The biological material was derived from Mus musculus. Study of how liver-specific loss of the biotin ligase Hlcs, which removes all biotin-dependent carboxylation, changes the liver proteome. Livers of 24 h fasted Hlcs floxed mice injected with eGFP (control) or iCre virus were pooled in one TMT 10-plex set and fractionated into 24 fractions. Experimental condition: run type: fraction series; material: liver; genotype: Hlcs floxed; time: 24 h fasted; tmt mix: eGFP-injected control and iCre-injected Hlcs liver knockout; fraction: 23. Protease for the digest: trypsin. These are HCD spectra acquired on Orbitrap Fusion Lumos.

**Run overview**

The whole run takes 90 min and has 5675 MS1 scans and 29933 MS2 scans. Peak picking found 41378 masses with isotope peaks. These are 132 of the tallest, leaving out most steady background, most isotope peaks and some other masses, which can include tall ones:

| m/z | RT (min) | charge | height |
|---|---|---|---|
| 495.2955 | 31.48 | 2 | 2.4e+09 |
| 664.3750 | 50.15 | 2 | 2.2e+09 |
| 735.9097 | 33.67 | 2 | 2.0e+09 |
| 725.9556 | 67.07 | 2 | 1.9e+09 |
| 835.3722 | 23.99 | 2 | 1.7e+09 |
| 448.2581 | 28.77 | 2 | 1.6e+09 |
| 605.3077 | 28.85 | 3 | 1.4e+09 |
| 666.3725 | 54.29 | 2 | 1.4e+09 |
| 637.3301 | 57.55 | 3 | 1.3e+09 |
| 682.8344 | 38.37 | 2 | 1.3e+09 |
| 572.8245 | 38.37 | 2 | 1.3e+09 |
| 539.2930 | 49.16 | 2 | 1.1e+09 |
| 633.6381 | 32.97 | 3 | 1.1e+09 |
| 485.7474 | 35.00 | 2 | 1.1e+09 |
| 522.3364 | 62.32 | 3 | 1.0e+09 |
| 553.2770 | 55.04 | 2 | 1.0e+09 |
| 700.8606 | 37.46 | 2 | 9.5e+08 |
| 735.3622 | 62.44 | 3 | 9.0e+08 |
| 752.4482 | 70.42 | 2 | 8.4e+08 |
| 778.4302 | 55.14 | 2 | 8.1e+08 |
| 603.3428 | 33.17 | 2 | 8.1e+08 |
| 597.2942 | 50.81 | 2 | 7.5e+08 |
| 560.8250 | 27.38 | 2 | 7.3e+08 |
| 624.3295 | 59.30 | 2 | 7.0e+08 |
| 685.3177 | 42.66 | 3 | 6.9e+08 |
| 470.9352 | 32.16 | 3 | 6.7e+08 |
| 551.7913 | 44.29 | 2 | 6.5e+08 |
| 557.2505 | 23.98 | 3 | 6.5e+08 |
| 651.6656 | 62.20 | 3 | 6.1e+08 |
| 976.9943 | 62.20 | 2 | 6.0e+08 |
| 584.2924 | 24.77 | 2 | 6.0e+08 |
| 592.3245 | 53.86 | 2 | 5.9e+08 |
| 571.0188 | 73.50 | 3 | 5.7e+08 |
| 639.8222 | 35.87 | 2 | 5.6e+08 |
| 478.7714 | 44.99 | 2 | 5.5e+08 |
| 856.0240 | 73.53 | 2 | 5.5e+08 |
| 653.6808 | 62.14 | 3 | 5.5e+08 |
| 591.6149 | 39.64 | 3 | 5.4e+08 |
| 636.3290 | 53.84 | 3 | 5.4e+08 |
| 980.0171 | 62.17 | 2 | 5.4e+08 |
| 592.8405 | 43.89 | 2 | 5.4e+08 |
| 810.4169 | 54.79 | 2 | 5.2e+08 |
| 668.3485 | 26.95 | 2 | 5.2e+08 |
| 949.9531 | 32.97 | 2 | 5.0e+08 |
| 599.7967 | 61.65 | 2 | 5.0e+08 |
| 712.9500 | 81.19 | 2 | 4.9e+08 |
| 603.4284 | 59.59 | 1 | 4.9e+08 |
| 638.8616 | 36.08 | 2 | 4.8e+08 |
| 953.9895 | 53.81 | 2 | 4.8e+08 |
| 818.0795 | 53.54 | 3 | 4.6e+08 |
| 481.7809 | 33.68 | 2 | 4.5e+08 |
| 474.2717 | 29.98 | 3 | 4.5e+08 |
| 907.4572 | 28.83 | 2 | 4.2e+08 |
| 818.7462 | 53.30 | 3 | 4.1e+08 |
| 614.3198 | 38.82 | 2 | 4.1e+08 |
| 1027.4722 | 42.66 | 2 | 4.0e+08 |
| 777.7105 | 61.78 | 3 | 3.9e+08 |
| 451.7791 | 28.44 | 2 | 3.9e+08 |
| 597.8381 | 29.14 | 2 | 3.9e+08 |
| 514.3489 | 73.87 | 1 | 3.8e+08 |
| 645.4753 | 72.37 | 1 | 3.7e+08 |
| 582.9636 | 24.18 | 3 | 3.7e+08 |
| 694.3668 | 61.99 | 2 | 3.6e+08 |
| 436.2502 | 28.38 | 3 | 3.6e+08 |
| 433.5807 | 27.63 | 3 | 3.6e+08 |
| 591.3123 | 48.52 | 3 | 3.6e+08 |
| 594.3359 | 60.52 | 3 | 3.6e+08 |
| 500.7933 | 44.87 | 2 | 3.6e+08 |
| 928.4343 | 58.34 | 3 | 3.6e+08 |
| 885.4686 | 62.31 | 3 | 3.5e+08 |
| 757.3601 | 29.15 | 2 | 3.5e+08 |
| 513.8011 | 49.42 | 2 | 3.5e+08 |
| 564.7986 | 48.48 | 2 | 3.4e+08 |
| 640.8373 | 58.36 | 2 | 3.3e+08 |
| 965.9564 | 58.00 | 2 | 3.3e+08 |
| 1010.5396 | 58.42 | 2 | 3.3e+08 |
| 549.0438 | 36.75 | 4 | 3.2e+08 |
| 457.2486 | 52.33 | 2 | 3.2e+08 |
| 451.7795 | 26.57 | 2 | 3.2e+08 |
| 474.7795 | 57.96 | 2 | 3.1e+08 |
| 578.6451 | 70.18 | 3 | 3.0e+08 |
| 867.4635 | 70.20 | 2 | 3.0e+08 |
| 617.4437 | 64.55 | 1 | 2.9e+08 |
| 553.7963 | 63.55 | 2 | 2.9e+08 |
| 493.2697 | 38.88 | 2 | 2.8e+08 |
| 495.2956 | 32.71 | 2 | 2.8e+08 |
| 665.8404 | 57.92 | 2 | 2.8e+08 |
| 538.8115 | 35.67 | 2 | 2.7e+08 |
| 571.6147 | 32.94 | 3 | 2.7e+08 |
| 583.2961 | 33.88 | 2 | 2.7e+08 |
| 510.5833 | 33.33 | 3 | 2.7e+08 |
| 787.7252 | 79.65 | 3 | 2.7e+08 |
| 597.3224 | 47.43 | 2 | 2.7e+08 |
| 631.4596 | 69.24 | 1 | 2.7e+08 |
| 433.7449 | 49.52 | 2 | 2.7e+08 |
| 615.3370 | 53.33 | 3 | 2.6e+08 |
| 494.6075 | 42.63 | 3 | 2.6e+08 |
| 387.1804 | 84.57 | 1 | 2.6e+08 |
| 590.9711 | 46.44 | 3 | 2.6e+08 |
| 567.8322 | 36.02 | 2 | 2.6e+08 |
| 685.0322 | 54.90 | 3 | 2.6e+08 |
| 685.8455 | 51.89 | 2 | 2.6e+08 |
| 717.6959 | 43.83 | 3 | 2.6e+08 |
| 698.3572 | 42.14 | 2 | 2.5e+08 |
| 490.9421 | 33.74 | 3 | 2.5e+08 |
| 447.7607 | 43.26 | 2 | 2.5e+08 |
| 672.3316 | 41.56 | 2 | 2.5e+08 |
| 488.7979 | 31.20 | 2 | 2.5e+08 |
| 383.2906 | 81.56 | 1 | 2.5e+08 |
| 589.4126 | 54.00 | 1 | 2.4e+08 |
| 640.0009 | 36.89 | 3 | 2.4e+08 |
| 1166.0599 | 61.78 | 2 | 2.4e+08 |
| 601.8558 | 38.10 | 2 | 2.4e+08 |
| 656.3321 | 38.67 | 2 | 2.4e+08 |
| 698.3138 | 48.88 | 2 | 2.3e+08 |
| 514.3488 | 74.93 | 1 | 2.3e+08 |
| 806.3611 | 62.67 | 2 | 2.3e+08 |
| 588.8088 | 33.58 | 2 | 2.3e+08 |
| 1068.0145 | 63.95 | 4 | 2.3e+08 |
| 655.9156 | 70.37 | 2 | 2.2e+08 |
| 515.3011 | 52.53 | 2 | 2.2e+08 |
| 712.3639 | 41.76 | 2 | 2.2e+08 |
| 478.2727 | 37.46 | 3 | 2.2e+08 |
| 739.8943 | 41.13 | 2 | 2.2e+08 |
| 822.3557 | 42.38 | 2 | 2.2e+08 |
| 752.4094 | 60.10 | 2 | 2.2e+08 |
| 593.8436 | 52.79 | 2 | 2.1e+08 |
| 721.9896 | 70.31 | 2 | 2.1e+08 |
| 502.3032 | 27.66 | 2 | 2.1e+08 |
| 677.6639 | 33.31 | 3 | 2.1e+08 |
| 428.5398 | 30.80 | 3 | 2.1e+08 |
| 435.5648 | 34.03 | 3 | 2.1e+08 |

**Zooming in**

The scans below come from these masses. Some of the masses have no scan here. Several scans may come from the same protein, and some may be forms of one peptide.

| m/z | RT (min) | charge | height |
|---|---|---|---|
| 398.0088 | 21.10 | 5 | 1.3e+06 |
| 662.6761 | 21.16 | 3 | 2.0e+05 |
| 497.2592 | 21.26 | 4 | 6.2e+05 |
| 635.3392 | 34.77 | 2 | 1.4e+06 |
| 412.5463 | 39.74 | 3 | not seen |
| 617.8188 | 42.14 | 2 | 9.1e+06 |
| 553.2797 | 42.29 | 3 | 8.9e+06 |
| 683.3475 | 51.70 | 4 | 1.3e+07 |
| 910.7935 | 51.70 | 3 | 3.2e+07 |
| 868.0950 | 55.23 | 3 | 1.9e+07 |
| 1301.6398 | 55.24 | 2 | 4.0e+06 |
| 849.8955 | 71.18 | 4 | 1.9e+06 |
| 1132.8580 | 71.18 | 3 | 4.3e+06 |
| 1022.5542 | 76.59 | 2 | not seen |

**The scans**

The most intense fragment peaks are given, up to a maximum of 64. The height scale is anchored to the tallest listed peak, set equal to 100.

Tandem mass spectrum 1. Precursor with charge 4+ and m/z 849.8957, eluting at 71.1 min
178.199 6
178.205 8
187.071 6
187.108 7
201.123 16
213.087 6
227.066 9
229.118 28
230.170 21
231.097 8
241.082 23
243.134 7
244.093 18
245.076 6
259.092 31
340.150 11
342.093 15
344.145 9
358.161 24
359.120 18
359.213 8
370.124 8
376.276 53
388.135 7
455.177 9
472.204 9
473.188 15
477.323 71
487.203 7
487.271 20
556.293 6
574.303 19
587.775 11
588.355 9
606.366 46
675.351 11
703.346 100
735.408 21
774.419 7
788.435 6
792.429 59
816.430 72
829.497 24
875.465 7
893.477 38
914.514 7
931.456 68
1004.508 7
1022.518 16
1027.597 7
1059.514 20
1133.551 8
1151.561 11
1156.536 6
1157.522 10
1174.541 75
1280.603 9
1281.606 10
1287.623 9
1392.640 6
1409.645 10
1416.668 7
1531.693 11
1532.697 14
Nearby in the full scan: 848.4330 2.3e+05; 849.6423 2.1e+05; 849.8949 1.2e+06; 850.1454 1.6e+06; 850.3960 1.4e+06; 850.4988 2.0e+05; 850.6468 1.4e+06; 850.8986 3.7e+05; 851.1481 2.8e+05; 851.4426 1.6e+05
Annotation: y1+ at 376.28; y2+ at 477.32; y3+ at 606.37; y4+ at 735.41; y5+ at 792.43; y6+ at 893.48; y7+ at 1022.52; y8+ at 1151.56; y9+ at 1280.60; y10+ at 1409.65; b1+ at 359.21; b2+ at 487.27; b3+ at 574.30; b4+ at 703.35; b5+ at 816.43; b6+ at 931.46; b7+ at 1059.51; b8+ at 1174.54; b9+ at 1287.62; b10+ at 1416.67; b11+ at 1531.69; y3-H2O+ at 588.36; y5-H2O+ at 774.42; y6-H2O+ at 875.47; y7-H2O+ at 1004.51; y8-H2O+ at 1133.55; b3-H2O+ at 556.29; b8-H2O+ at 1156.54; b8-NH3+ at 1157.52; a4+ at 675.35; a5+ at 788.44; int(GE) at 187.07; int(LD-CO) at 201.12; int(ET-H2O) at 213.09; int(ED-H2O) at 227.07; int(LD) at 229.12; int(ET) at 231.10; int(EE-H2O) at 241.08; int(EL) at 243.13; int(DQ) at 244.09; int(ED) at 245.08; int(EE) at 259.09; int(ELD-H2O) at 340.15; int(EDV) at 344.15; int(ELD) at 358.16; int(DQD) at 359.12; int(EEE-H2O) at 370.12; int(EEE) at 388.14; int(LDQD) at 472.20; int(DLED) at 473.19; int(EEVE) at 487.20; whole tag at 230.17; y9+ M+1 at 1281.61; b11+ M+1 at 1532.70
Call: (tmt)-EQSELDQDLEDVEEVEEEETGEETK(tmt) [99%]
Protein: Nucleosome assembly protein 1-like 1 (Nap1l1, P28656)

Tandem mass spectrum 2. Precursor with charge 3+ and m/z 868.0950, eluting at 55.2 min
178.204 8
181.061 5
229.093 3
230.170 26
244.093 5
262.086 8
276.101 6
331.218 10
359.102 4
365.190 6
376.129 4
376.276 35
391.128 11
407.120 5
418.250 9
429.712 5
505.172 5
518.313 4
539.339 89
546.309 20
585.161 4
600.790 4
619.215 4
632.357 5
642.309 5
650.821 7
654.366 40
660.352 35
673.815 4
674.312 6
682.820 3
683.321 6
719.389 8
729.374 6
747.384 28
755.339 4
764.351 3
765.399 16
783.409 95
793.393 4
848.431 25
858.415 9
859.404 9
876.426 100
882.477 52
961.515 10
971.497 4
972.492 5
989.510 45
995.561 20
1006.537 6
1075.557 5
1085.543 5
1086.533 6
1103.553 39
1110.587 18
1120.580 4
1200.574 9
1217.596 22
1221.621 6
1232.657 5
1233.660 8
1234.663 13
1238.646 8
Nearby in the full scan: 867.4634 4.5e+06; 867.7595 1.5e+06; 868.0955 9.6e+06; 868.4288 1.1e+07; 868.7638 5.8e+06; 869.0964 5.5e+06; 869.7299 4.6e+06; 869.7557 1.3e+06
Annotation: y1+ at 376.28; y2+ at 539.34; y3+ at 654.37; y4+ at 783.41; y5+ at 882.48; y6+ at 995.56; y7+ at 1110.59; y8+ at 1238.65; b1+ at 331.22; b2+ at 418.25; b3+ at 546.31; b4+ at 660.35; b5+ at 747.38; b6+ at 876.43; b7+ at 989.51; b8+ at 1103.55; b9+ at 1217.60; y4-H2O+ at 765.40; y8-NH3+ at 1221.62; b5-H2O+ at 729.37; b6-H2O+ at 858.42; b6-NH3+ at 859.40; b7-H2O+ at 971.50; b7-NH3+ at 972.49; b8-H2O+ at 1085.54; b8-NH3+ at 1086.53; b9-NH3+ at 1200.57; a3+ at 518.31; a4+ at 632.36; a5+ at 719.39; a6+ at 848.43; a7+ at 961.52; a8+ at 1075.56; int(NN) at 229.09; int(QD) at 244.09; int(NM(ox)) at 262.09; int(M(ox)Q) at 276.10; int(NNM(ox)) at 376.13; int(M(ox)QD) at 391.13; int(NM(ox)QD) at 505.17; whole tag at 230.17
Call: (tmt)-TSQNSELNNM(ox)QDLVEDYK(tmt) [99%]
Protein: Keratin, type II cytoskeletal 2 epidermal (KRT2, P35908, Homo sapiens) (or a close relative), a common contaminant

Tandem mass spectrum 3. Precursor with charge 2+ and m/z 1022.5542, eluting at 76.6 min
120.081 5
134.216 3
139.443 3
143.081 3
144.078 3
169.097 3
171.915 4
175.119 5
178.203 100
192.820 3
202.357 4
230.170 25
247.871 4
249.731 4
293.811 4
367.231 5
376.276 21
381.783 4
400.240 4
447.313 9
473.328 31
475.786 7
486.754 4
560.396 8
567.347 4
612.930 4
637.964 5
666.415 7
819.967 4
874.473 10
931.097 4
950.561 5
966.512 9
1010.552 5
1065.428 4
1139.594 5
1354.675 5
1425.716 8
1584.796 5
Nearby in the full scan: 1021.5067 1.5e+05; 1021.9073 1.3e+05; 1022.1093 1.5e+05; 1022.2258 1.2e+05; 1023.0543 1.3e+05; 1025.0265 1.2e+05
Annotation: none
Call: unassigned

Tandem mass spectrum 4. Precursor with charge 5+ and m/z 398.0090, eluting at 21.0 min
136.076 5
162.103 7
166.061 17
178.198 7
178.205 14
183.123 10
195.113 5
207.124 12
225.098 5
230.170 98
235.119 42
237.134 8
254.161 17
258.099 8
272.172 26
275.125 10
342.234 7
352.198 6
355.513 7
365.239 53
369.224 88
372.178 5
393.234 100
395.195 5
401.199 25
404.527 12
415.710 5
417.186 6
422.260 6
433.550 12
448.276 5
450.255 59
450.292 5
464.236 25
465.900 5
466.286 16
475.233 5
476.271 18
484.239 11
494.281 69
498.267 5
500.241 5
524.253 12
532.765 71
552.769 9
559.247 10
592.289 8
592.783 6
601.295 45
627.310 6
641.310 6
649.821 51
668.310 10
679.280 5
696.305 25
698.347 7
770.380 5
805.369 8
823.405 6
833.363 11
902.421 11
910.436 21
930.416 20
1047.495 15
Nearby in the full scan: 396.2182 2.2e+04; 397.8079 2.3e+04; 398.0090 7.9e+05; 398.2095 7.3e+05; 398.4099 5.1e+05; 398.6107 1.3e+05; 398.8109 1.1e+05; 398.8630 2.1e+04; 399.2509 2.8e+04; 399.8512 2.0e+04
Annotation: y2+ at 272.17; y3+ at 369.22; y4+ at 498.27; y5+ at 627.31; y8++ at 464.24; y9++ at 532.77; y9+++ at 355.51; y10++ at 601.30; y10+++ at 401.20; y11++ at 649.82; y11+++ at 433.55; y12++ at 698.35; y12+++ at 465.90; b1+ at 393.23; b2+ at 494.28; y2-H2O+ at 254.16; y3-NH3+ at 352.20; y7-NH3+ at 823.41; y8-NH3+ at 910.44; y9-NH3+ at 1047.50; y9-NH3++ at 524.25; y10-H2O++ at 592.29; y10-NH3++ at 592.78; y11-NH3++ at 641.31; b2-H2O+ at 476.27; a1+ at 365.24; a2+ at 466.29; int(PP) at 195.11; int(PH-CO) at 207.12; int(HS) at 225.10; int(PH) at 235.12; int(HH) at 275.13; int(PHH) at 372.18; immonium Y at 136.08; whole tag at 230.17
Call: (tmt)-YTPPPHHSGREEPRP [99%]
Protein: NADH dehydrogenase [ubiquinone] iron-sulfur protein 5 (Ndufs5, Q99LY9)

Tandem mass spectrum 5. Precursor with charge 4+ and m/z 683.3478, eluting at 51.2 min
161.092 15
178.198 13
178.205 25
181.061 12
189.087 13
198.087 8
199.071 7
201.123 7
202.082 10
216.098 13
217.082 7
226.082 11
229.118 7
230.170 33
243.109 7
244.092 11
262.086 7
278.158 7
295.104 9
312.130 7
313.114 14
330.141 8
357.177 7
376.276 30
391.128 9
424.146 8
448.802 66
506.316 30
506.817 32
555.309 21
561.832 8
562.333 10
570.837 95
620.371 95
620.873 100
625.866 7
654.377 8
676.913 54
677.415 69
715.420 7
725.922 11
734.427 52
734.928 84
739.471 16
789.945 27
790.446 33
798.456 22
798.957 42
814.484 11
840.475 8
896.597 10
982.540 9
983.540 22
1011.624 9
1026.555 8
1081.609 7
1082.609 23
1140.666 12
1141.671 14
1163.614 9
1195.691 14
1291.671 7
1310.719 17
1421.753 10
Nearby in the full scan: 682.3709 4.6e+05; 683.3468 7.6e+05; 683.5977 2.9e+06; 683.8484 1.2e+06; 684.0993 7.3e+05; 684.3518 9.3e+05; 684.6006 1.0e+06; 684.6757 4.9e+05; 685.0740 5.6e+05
Annotation: y1+ at 376.28; y3+ at 896.60; y3++ at 448.80; y4+ at 1011.62; y4++ at 506.32; y5+ at 1140.67; y5++ at 570.84; y6++ at 620.37; y7++ at 676.91; y8++ at 734.43; y9++ at 798.46; b2+ at 189.09; y5-H2O++ at 561.83; y9-NH3++ at 789.95; a2+ at 161.09; int(SQ-H2O) at 198.09; int(SE-H2O) at 199.07; int(DL-CO) at 201.12; int(NS) at 202.08; int(SQ) at 216.10; int(SE) at 217.08; int(DL) at 229.12; int(QN) at 243.11; int(QD) at 244.09; int(NM(ox)) at 262.09; int(SQN-H2O) at 312.13; int(SQN) at 330.14; int(ELN) at 357.18; int(M(ox)QD) at 391.13; whole tag at 230.17; y4++ M+1 at 506.82; y5-H2O++ M+1 at 562.33; y6++ M+1 at 620.87; y7++ M+1 at 677.42; y8++ M+1 at 734.93; y9-NH3++ M+1 at 790.45; y9++ M+1 at 798.96; y5+ M+1 at 1141.67
Call: TSQNSELNNM(ox)QDLVEDYK(tmt)K(tmt) [99%]
Protein: Keratin, type II cytoskeletal 2 epidermal (KRT2, P35908, Homo sapiens) (or a close relative), a common contaminant

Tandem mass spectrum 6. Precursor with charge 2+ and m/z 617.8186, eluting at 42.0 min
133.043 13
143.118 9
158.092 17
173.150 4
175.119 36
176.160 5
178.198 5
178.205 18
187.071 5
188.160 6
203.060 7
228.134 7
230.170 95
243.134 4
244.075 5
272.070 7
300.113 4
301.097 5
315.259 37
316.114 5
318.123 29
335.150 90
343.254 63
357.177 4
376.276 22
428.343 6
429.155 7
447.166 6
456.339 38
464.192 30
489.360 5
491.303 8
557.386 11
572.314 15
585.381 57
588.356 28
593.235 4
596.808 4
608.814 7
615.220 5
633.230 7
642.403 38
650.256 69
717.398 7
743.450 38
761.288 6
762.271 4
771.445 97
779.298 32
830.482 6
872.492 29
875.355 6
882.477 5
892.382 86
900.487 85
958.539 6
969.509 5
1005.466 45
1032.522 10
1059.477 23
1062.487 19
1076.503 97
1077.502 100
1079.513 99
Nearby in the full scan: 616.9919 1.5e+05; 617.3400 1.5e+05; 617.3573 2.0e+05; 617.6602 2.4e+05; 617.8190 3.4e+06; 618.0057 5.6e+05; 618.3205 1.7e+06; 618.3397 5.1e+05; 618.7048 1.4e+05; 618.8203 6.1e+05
Annotation: y1+ at 175.12; y2+ at 335.15; y3+ at 464.19; y4+ at 593.24; y5+ at 650.26; y6+ at 779.30; y7+ at 892.38; b1+ at 343.25; b2+ at 456.34; b3+ at 585.38; b4+ at 642.40; b5+ at 771.45; b6+ at 900.49; y1-NH3+ at 158.09; y2-NH3+ at 318.12; y3-NH3+ at 447.17; y5-NH3+ at 633.23; y6-H2O+ at 761.29; y6-NH3+ at 762.27; y7-NH3+ at 875.36; b6-H2O+ at 882.48; a1+ at 315.26; a2+ at 428.34; a3+ at 557.39; a5+ at 743.45; a6+ at 872.49; precursor-H2O++ at 608.81; int(EG) at 187.07; int(LE) at 243.13; int(EGE) at 316.11; immonium C(cam) at 133.04; whole tag at 230.17
Call: (tmt)-LLEGEEC(cam)R [99%]
Protein: Keratin, type II cytoskeletal 2 epidermal (KRT2, P35908, Homo sapiens) (or a close relative), a common contaminant

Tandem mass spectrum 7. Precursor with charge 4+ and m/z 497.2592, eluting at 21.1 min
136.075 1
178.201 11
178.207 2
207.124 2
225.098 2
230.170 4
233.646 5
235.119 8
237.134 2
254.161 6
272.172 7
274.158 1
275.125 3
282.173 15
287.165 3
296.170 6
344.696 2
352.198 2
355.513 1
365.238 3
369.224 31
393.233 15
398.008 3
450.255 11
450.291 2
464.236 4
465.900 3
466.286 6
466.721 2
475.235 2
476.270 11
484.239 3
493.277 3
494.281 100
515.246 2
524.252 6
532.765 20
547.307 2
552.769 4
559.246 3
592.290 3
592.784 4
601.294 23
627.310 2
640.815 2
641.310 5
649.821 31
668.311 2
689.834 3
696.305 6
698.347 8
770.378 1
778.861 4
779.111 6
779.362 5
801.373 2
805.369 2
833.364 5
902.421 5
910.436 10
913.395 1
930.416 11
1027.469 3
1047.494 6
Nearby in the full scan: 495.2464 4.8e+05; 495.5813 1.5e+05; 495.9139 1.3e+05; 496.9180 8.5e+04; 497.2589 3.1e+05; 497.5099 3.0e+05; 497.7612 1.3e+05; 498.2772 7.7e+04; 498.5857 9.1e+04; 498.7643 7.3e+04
The same neutral mass as scan 4, in a different charge state and at about the same time. Shared peaks include scan 4's y5+, y8++, y9++, y9+++, y10++, y11++, y12++ and y12+++.
Annotation: y2+ at 272.17; y3+ at 369.22; y5+ at 627.31; y8++ at 464.24; y9++ at 532.77; y9+++ at 355.51; y10++ at 601.29; y11++ at 649.82; y12++ at 698.35; y12+++ at 465.90; b1+ at 393.23; b2+ at 494.28; y2-H2O+ at 254.16; y3-NH3+ at 352.20; y8-NH3+ at 910.44; y9-NH3+ at 1047.49; y9-NH3++ at 524.25; y10-H2O++ at 592.29; y10-NH3++ at 592.78; y11-H2O++ at 640.82; y11-NH3++ at 641.31; y12-NH3++ at 689.83; b2-H2O+ at 476.27; a1+ at 365.24; a2+ at 466.29; int(PH-CO) at 207.12; int(HS) at 225.10; int(PH) at 235.12; int(HH) at 275.13; immonium Y at 136.08; whole tag at 230.17
Call: (tmt)-YTPPPHHSGREEPRP [99%]
Protein: NADH dehydrogenase [ubiquinone] iron-sulfur protein 5 (Ndufs5, Q99LY9)

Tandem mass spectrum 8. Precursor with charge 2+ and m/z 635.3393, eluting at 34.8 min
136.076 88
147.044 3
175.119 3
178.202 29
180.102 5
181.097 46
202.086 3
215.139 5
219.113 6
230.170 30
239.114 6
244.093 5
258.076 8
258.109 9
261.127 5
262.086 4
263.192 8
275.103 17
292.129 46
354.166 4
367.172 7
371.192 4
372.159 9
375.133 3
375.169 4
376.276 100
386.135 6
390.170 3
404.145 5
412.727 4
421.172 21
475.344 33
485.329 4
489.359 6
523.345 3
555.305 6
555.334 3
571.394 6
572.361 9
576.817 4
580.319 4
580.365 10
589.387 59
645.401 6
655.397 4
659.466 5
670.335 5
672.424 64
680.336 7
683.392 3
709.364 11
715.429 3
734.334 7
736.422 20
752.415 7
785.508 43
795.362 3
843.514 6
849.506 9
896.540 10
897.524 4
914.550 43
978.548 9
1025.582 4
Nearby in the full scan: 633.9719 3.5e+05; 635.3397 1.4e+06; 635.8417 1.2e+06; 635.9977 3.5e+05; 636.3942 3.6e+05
Annotation: y1+ at 376.28; y2+ at 475.34; y3+ at 589.39; y4+ at 736.42; y5+ at 849.51; y6+ at 978.55; b2+ at 292.13; b3+ at 421.17; y3-NH3+ at 572.36; y4-CH4SO+ at 672.42; y5-CH4SO+ at 785.51; y6-CH4SO+ at 914.55; b2-NH3+ at 275.10; b3-NH3+ at 404.15; int(QE) at 258.11; int(LM(ox)) at 261.13; int(M(ox)N) at 262.09; int(QEL) at 371.19; int(ELM(ox)-H2O) at 372.16; int(LM(ox)N) at 375.17; int(ELM(ox)) at 390.17; immonium Y at 136.08; whole tag at 230.17
Call: YQELM(ox)NVK(tmt) [99%]
Protein: Keratin, type II cytoskeletal 2 epidermal (KRT2, P35908, Homo sapiens) (or a close relative), a common contaminant

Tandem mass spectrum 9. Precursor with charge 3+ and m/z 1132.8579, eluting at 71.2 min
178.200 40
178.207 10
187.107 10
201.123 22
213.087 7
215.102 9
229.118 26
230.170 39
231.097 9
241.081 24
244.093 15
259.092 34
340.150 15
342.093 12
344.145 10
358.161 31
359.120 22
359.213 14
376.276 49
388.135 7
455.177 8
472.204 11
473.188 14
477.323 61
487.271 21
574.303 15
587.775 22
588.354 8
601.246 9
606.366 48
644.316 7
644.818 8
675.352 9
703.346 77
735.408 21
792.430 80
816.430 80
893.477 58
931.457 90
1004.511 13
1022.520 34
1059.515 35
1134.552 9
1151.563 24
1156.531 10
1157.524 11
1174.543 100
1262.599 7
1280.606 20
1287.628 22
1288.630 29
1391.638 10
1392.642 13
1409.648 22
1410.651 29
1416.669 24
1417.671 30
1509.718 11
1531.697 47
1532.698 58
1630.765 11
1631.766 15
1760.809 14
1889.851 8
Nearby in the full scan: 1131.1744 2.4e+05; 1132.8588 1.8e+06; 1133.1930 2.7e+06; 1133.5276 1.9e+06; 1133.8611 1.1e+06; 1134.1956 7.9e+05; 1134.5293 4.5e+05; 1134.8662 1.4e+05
The same neutral mass as scan 1, in a different charge state and at about the same time. Recurring here: scan 1's y3+, y4+, y5+, y6+, y7+, y8+, y9+ and y10+.
Annotation: y1+ at 376.28; y2+ at 477.32; y3+ at 606.37; y4+ at 735.41; y5+ at 792.43; y6+ at 893.48; y7+ at 1022.52; y8+ at 1151.56; y9+ at 1280.61; y10+ at 1409.65; b1+ at 359.21; b2+ at 487.27; b3+ at 574.30; b4+ at 703.35; b5+ at 816.43; b6+ at 931.46; b7+ at 1059.52; b8+ at 1174.54; b9+ at 1287.63; b10+ at 1416.67; b11+ at 1531.70; b12+ at 1630.77; y3-H2O+ at 588.35; y7-H2O+ at 1004.51; y9-H2O+ at 1262.60; y10-H2O+ at 1391.64; b8-H2O+ at 1156.53; b8-NH3+ at 1157.52; a4+ at 675.35; int(DV-CO) at 187.11; int(LD-CO) at 201.12; int(ET-H2O) at 213.09; int(DV) at 215.10; int(LD) at 229.12; int(ET) at 231.10; int(EE-H2O) at 241.08; int(DQ) at 244.09; int(EE) at 259.09; int(ELD-H2O) at 340.15; int(EDV) at 344.15; int(ELD) at 358.16; int(DQD) at 359.12; int(EEE) at 388.14; int(LDQD) at 472.20; int(DLED) at 473.19; whole tag at 230.17; b9+ M+1 at 1288.63; y10-H2O+ M+1 at 1392.64; y10+ M+1 at 1410.65; b10+ M+1 at 1417.67; b11+ M+1 at 1532.70; b12+ M+1 at 1631.77
Call: (tmt)-EQSELDQDLEDVEEVEEEETGEETK(tmt) [99%]
Protein: Nucleosome assembly protein 1-like 1 (Nap1l1, P28656)

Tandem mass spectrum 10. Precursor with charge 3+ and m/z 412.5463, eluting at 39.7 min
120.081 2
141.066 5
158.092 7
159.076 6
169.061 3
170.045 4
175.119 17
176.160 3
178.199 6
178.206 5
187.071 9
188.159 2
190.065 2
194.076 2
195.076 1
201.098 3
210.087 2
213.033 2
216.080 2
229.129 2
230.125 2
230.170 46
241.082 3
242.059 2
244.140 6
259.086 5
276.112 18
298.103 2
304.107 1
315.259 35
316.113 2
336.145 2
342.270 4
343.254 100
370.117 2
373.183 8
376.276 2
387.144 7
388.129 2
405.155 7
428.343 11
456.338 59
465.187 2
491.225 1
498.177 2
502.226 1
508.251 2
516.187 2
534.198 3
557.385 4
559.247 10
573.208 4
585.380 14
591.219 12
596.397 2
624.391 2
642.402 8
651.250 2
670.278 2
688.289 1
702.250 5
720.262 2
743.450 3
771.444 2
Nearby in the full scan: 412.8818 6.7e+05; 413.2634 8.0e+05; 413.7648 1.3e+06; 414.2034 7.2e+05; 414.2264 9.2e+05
Annotation: y1+ at 175.12; b1+ at 343.25; b2+ at 456.34; b3+ at 585.38; b4+ at 642.40; b5+ at 771.44; y1-NH3+ at 158.09; b4-H2O+ at 624.39; a1+ at 315.26; a2+ at 428.34; a3+ at 557.39; a5+ at 743.45; int(EG-CO) at 159.08; int(EG-H2O) at 169.06; int(EG) at 187.07; int(EGE-H2O) at 298.10; int(EGE) at 316.11; whole tag at 230.17
Call: (tmt)-LLEGEEC(cam)R picked at isotope +1 [90%]
Protein: Keratin, type II cytoskeletal 2 epidermal (KRT2, P35908, Homo sapiens) (or a close relative), a common contaminant

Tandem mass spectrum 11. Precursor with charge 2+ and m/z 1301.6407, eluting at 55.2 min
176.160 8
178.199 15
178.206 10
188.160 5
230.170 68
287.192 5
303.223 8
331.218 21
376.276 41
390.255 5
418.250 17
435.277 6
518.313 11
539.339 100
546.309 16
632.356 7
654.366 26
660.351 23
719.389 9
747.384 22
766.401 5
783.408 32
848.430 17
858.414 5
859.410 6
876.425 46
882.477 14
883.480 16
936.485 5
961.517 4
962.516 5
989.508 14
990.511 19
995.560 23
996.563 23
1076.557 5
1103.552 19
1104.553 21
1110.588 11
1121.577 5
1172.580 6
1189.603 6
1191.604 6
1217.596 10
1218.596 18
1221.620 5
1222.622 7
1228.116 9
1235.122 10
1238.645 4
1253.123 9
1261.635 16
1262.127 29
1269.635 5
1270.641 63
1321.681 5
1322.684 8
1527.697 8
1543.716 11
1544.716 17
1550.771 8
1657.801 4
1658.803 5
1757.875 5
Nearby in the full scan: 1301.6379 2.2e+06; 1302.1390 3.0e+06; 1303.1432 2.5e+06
Same neutral mass as scan 2, in a different charge state and at about the same time. Recurring here: scan 2's y1+, y2+, y3+, y4+, y5+, y6+, y7+ and y8+.
Annotation: y1+ at 376.28; y2+ at 539.34; y3+ at 654.37; y4+ at 783.41; y5+ at 882.48; y6+ at 995.56; y7+ at 1110.59; y8+ at 1238.65; b1+ at 331.22; b2+ at 418.25; b3+ at 546.31; b4+ at 660.35; b5+ at 747.38; b6+ at 876.43; b7+ at 989.51; b8+ at 1103.55; b9+ at 1217.60; y8-NH3+ at 1221.62; y9-CH4SO+ at 1321.68; b6-H2O+ at 858.41; b12-CH4SO+ at 1543.72; a1+ at 303.22; a2+ at 390.26; a3+ at 518.31; a4+ at 632.36; a5+ at 719.39; a6+ at 848.43; a7+ at 961.52; a9+ at 1189.60; precursor-CH4SO++ at 1269.64; whole tag at 230.17; y5+ M+1 at 883.48; a7+ M+1 at 962.52; y6+ M+1 at 996.56; b8+ M+1 at 1104.55; y8-NH3+ M+1 at 1222.62; y9-CH4SO+ M+1 at 1322.68; b12-CH4SO+ M+1 at 1544.72
Call: (tmt)-TSQNSELNNM(ox)QDLVEDYK(tmt) [99%]
Protein: Keratin, type II cytoskeletal 2 epidermal (KRT2, P35908, Homo sapiens) (or a close relative), a common contaminant

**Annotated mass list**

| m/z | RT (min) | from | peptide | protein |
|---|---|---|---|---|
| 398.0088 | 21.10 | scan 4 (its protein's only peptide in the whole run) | (tmt)-YTPPPHHSGREEPRP | Ndufs5 (rests on one peptide) |
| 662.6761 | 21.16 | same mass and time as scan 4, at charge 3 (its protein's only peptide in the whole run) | (tmt)-YTPPPHHSGREEPRP | Ndufs5 (rests on one peptide) |
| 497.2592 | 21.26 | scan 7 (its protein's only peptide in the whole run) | (tmt)-YTPPPHHSGREEPRP | Ndufs5 (rests on one peptide) |
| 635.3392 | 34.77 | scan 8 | YQELM(ox)NVK(tmt) | KRT2 of Homo sapiens (or a close relative), a contaminant |
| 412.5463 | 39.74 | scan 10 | (tmt)-LLEGEEC(cam)R picked at isotope +1 | KRT2 of Homo sapiens (or a close relative), a contaminant |
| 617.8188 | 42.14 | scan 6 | (tmt)-LLEGEEC(cam)R | KRT2 of Homo sapiens (or a close relative), a contaminant |
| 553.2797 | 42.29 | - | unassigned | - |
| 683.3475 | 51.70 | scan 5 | TSQNSELNNM(ox)QDLVEDYK(tmt)K(tmt) | KRT2 of Homo sapiens (or a close relative), a contaminant |
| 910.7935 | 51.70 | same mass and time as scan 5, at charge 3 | TSQNSELNNM(ox)QDLVEDYK(tmt)K(tmt) | KRT2 of Homo sapiens (or a close relative), a contaminant |
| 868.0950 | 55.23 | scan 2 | (tmt)-TSQNSELNNM(ox)QDLVEDYK(tmt) | KRT2 of Homo sapiens (or a close relative), a contaminant |
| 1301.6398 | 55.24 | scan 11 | (tmt)-TSQNSELNNM(ox)QDLVEDYK(tmt) | KRT2 of Homo sapiens (or a close relative), a contaminant |
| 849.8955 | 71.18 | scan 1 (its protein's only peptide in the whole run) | (tmt)-EQSELDQDLEDVEEVEEEETGEETK(tmt) | Nap1l1 (rests on one peptide) |
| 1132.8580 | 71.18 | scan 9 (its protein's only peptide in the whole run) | (tmt)-EQSELDQDLEDVEEVEEEETGEETK(tmt) | Nap1l1 (rests on one peptide) |
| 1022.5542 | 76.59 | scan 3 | unassigned | - |

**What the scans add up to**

- Scans 2, 5, 6, 8, 10 and 11: 4 peptides of Keratin, type II cytoskeletal 2 epidermal (KRT2, P35908, Homo sapiens), a common contaminant. These scans cover residues 248-266, 463-470 and 483-490 of its 639 residues. 2 of the peptides could also come from a close relative.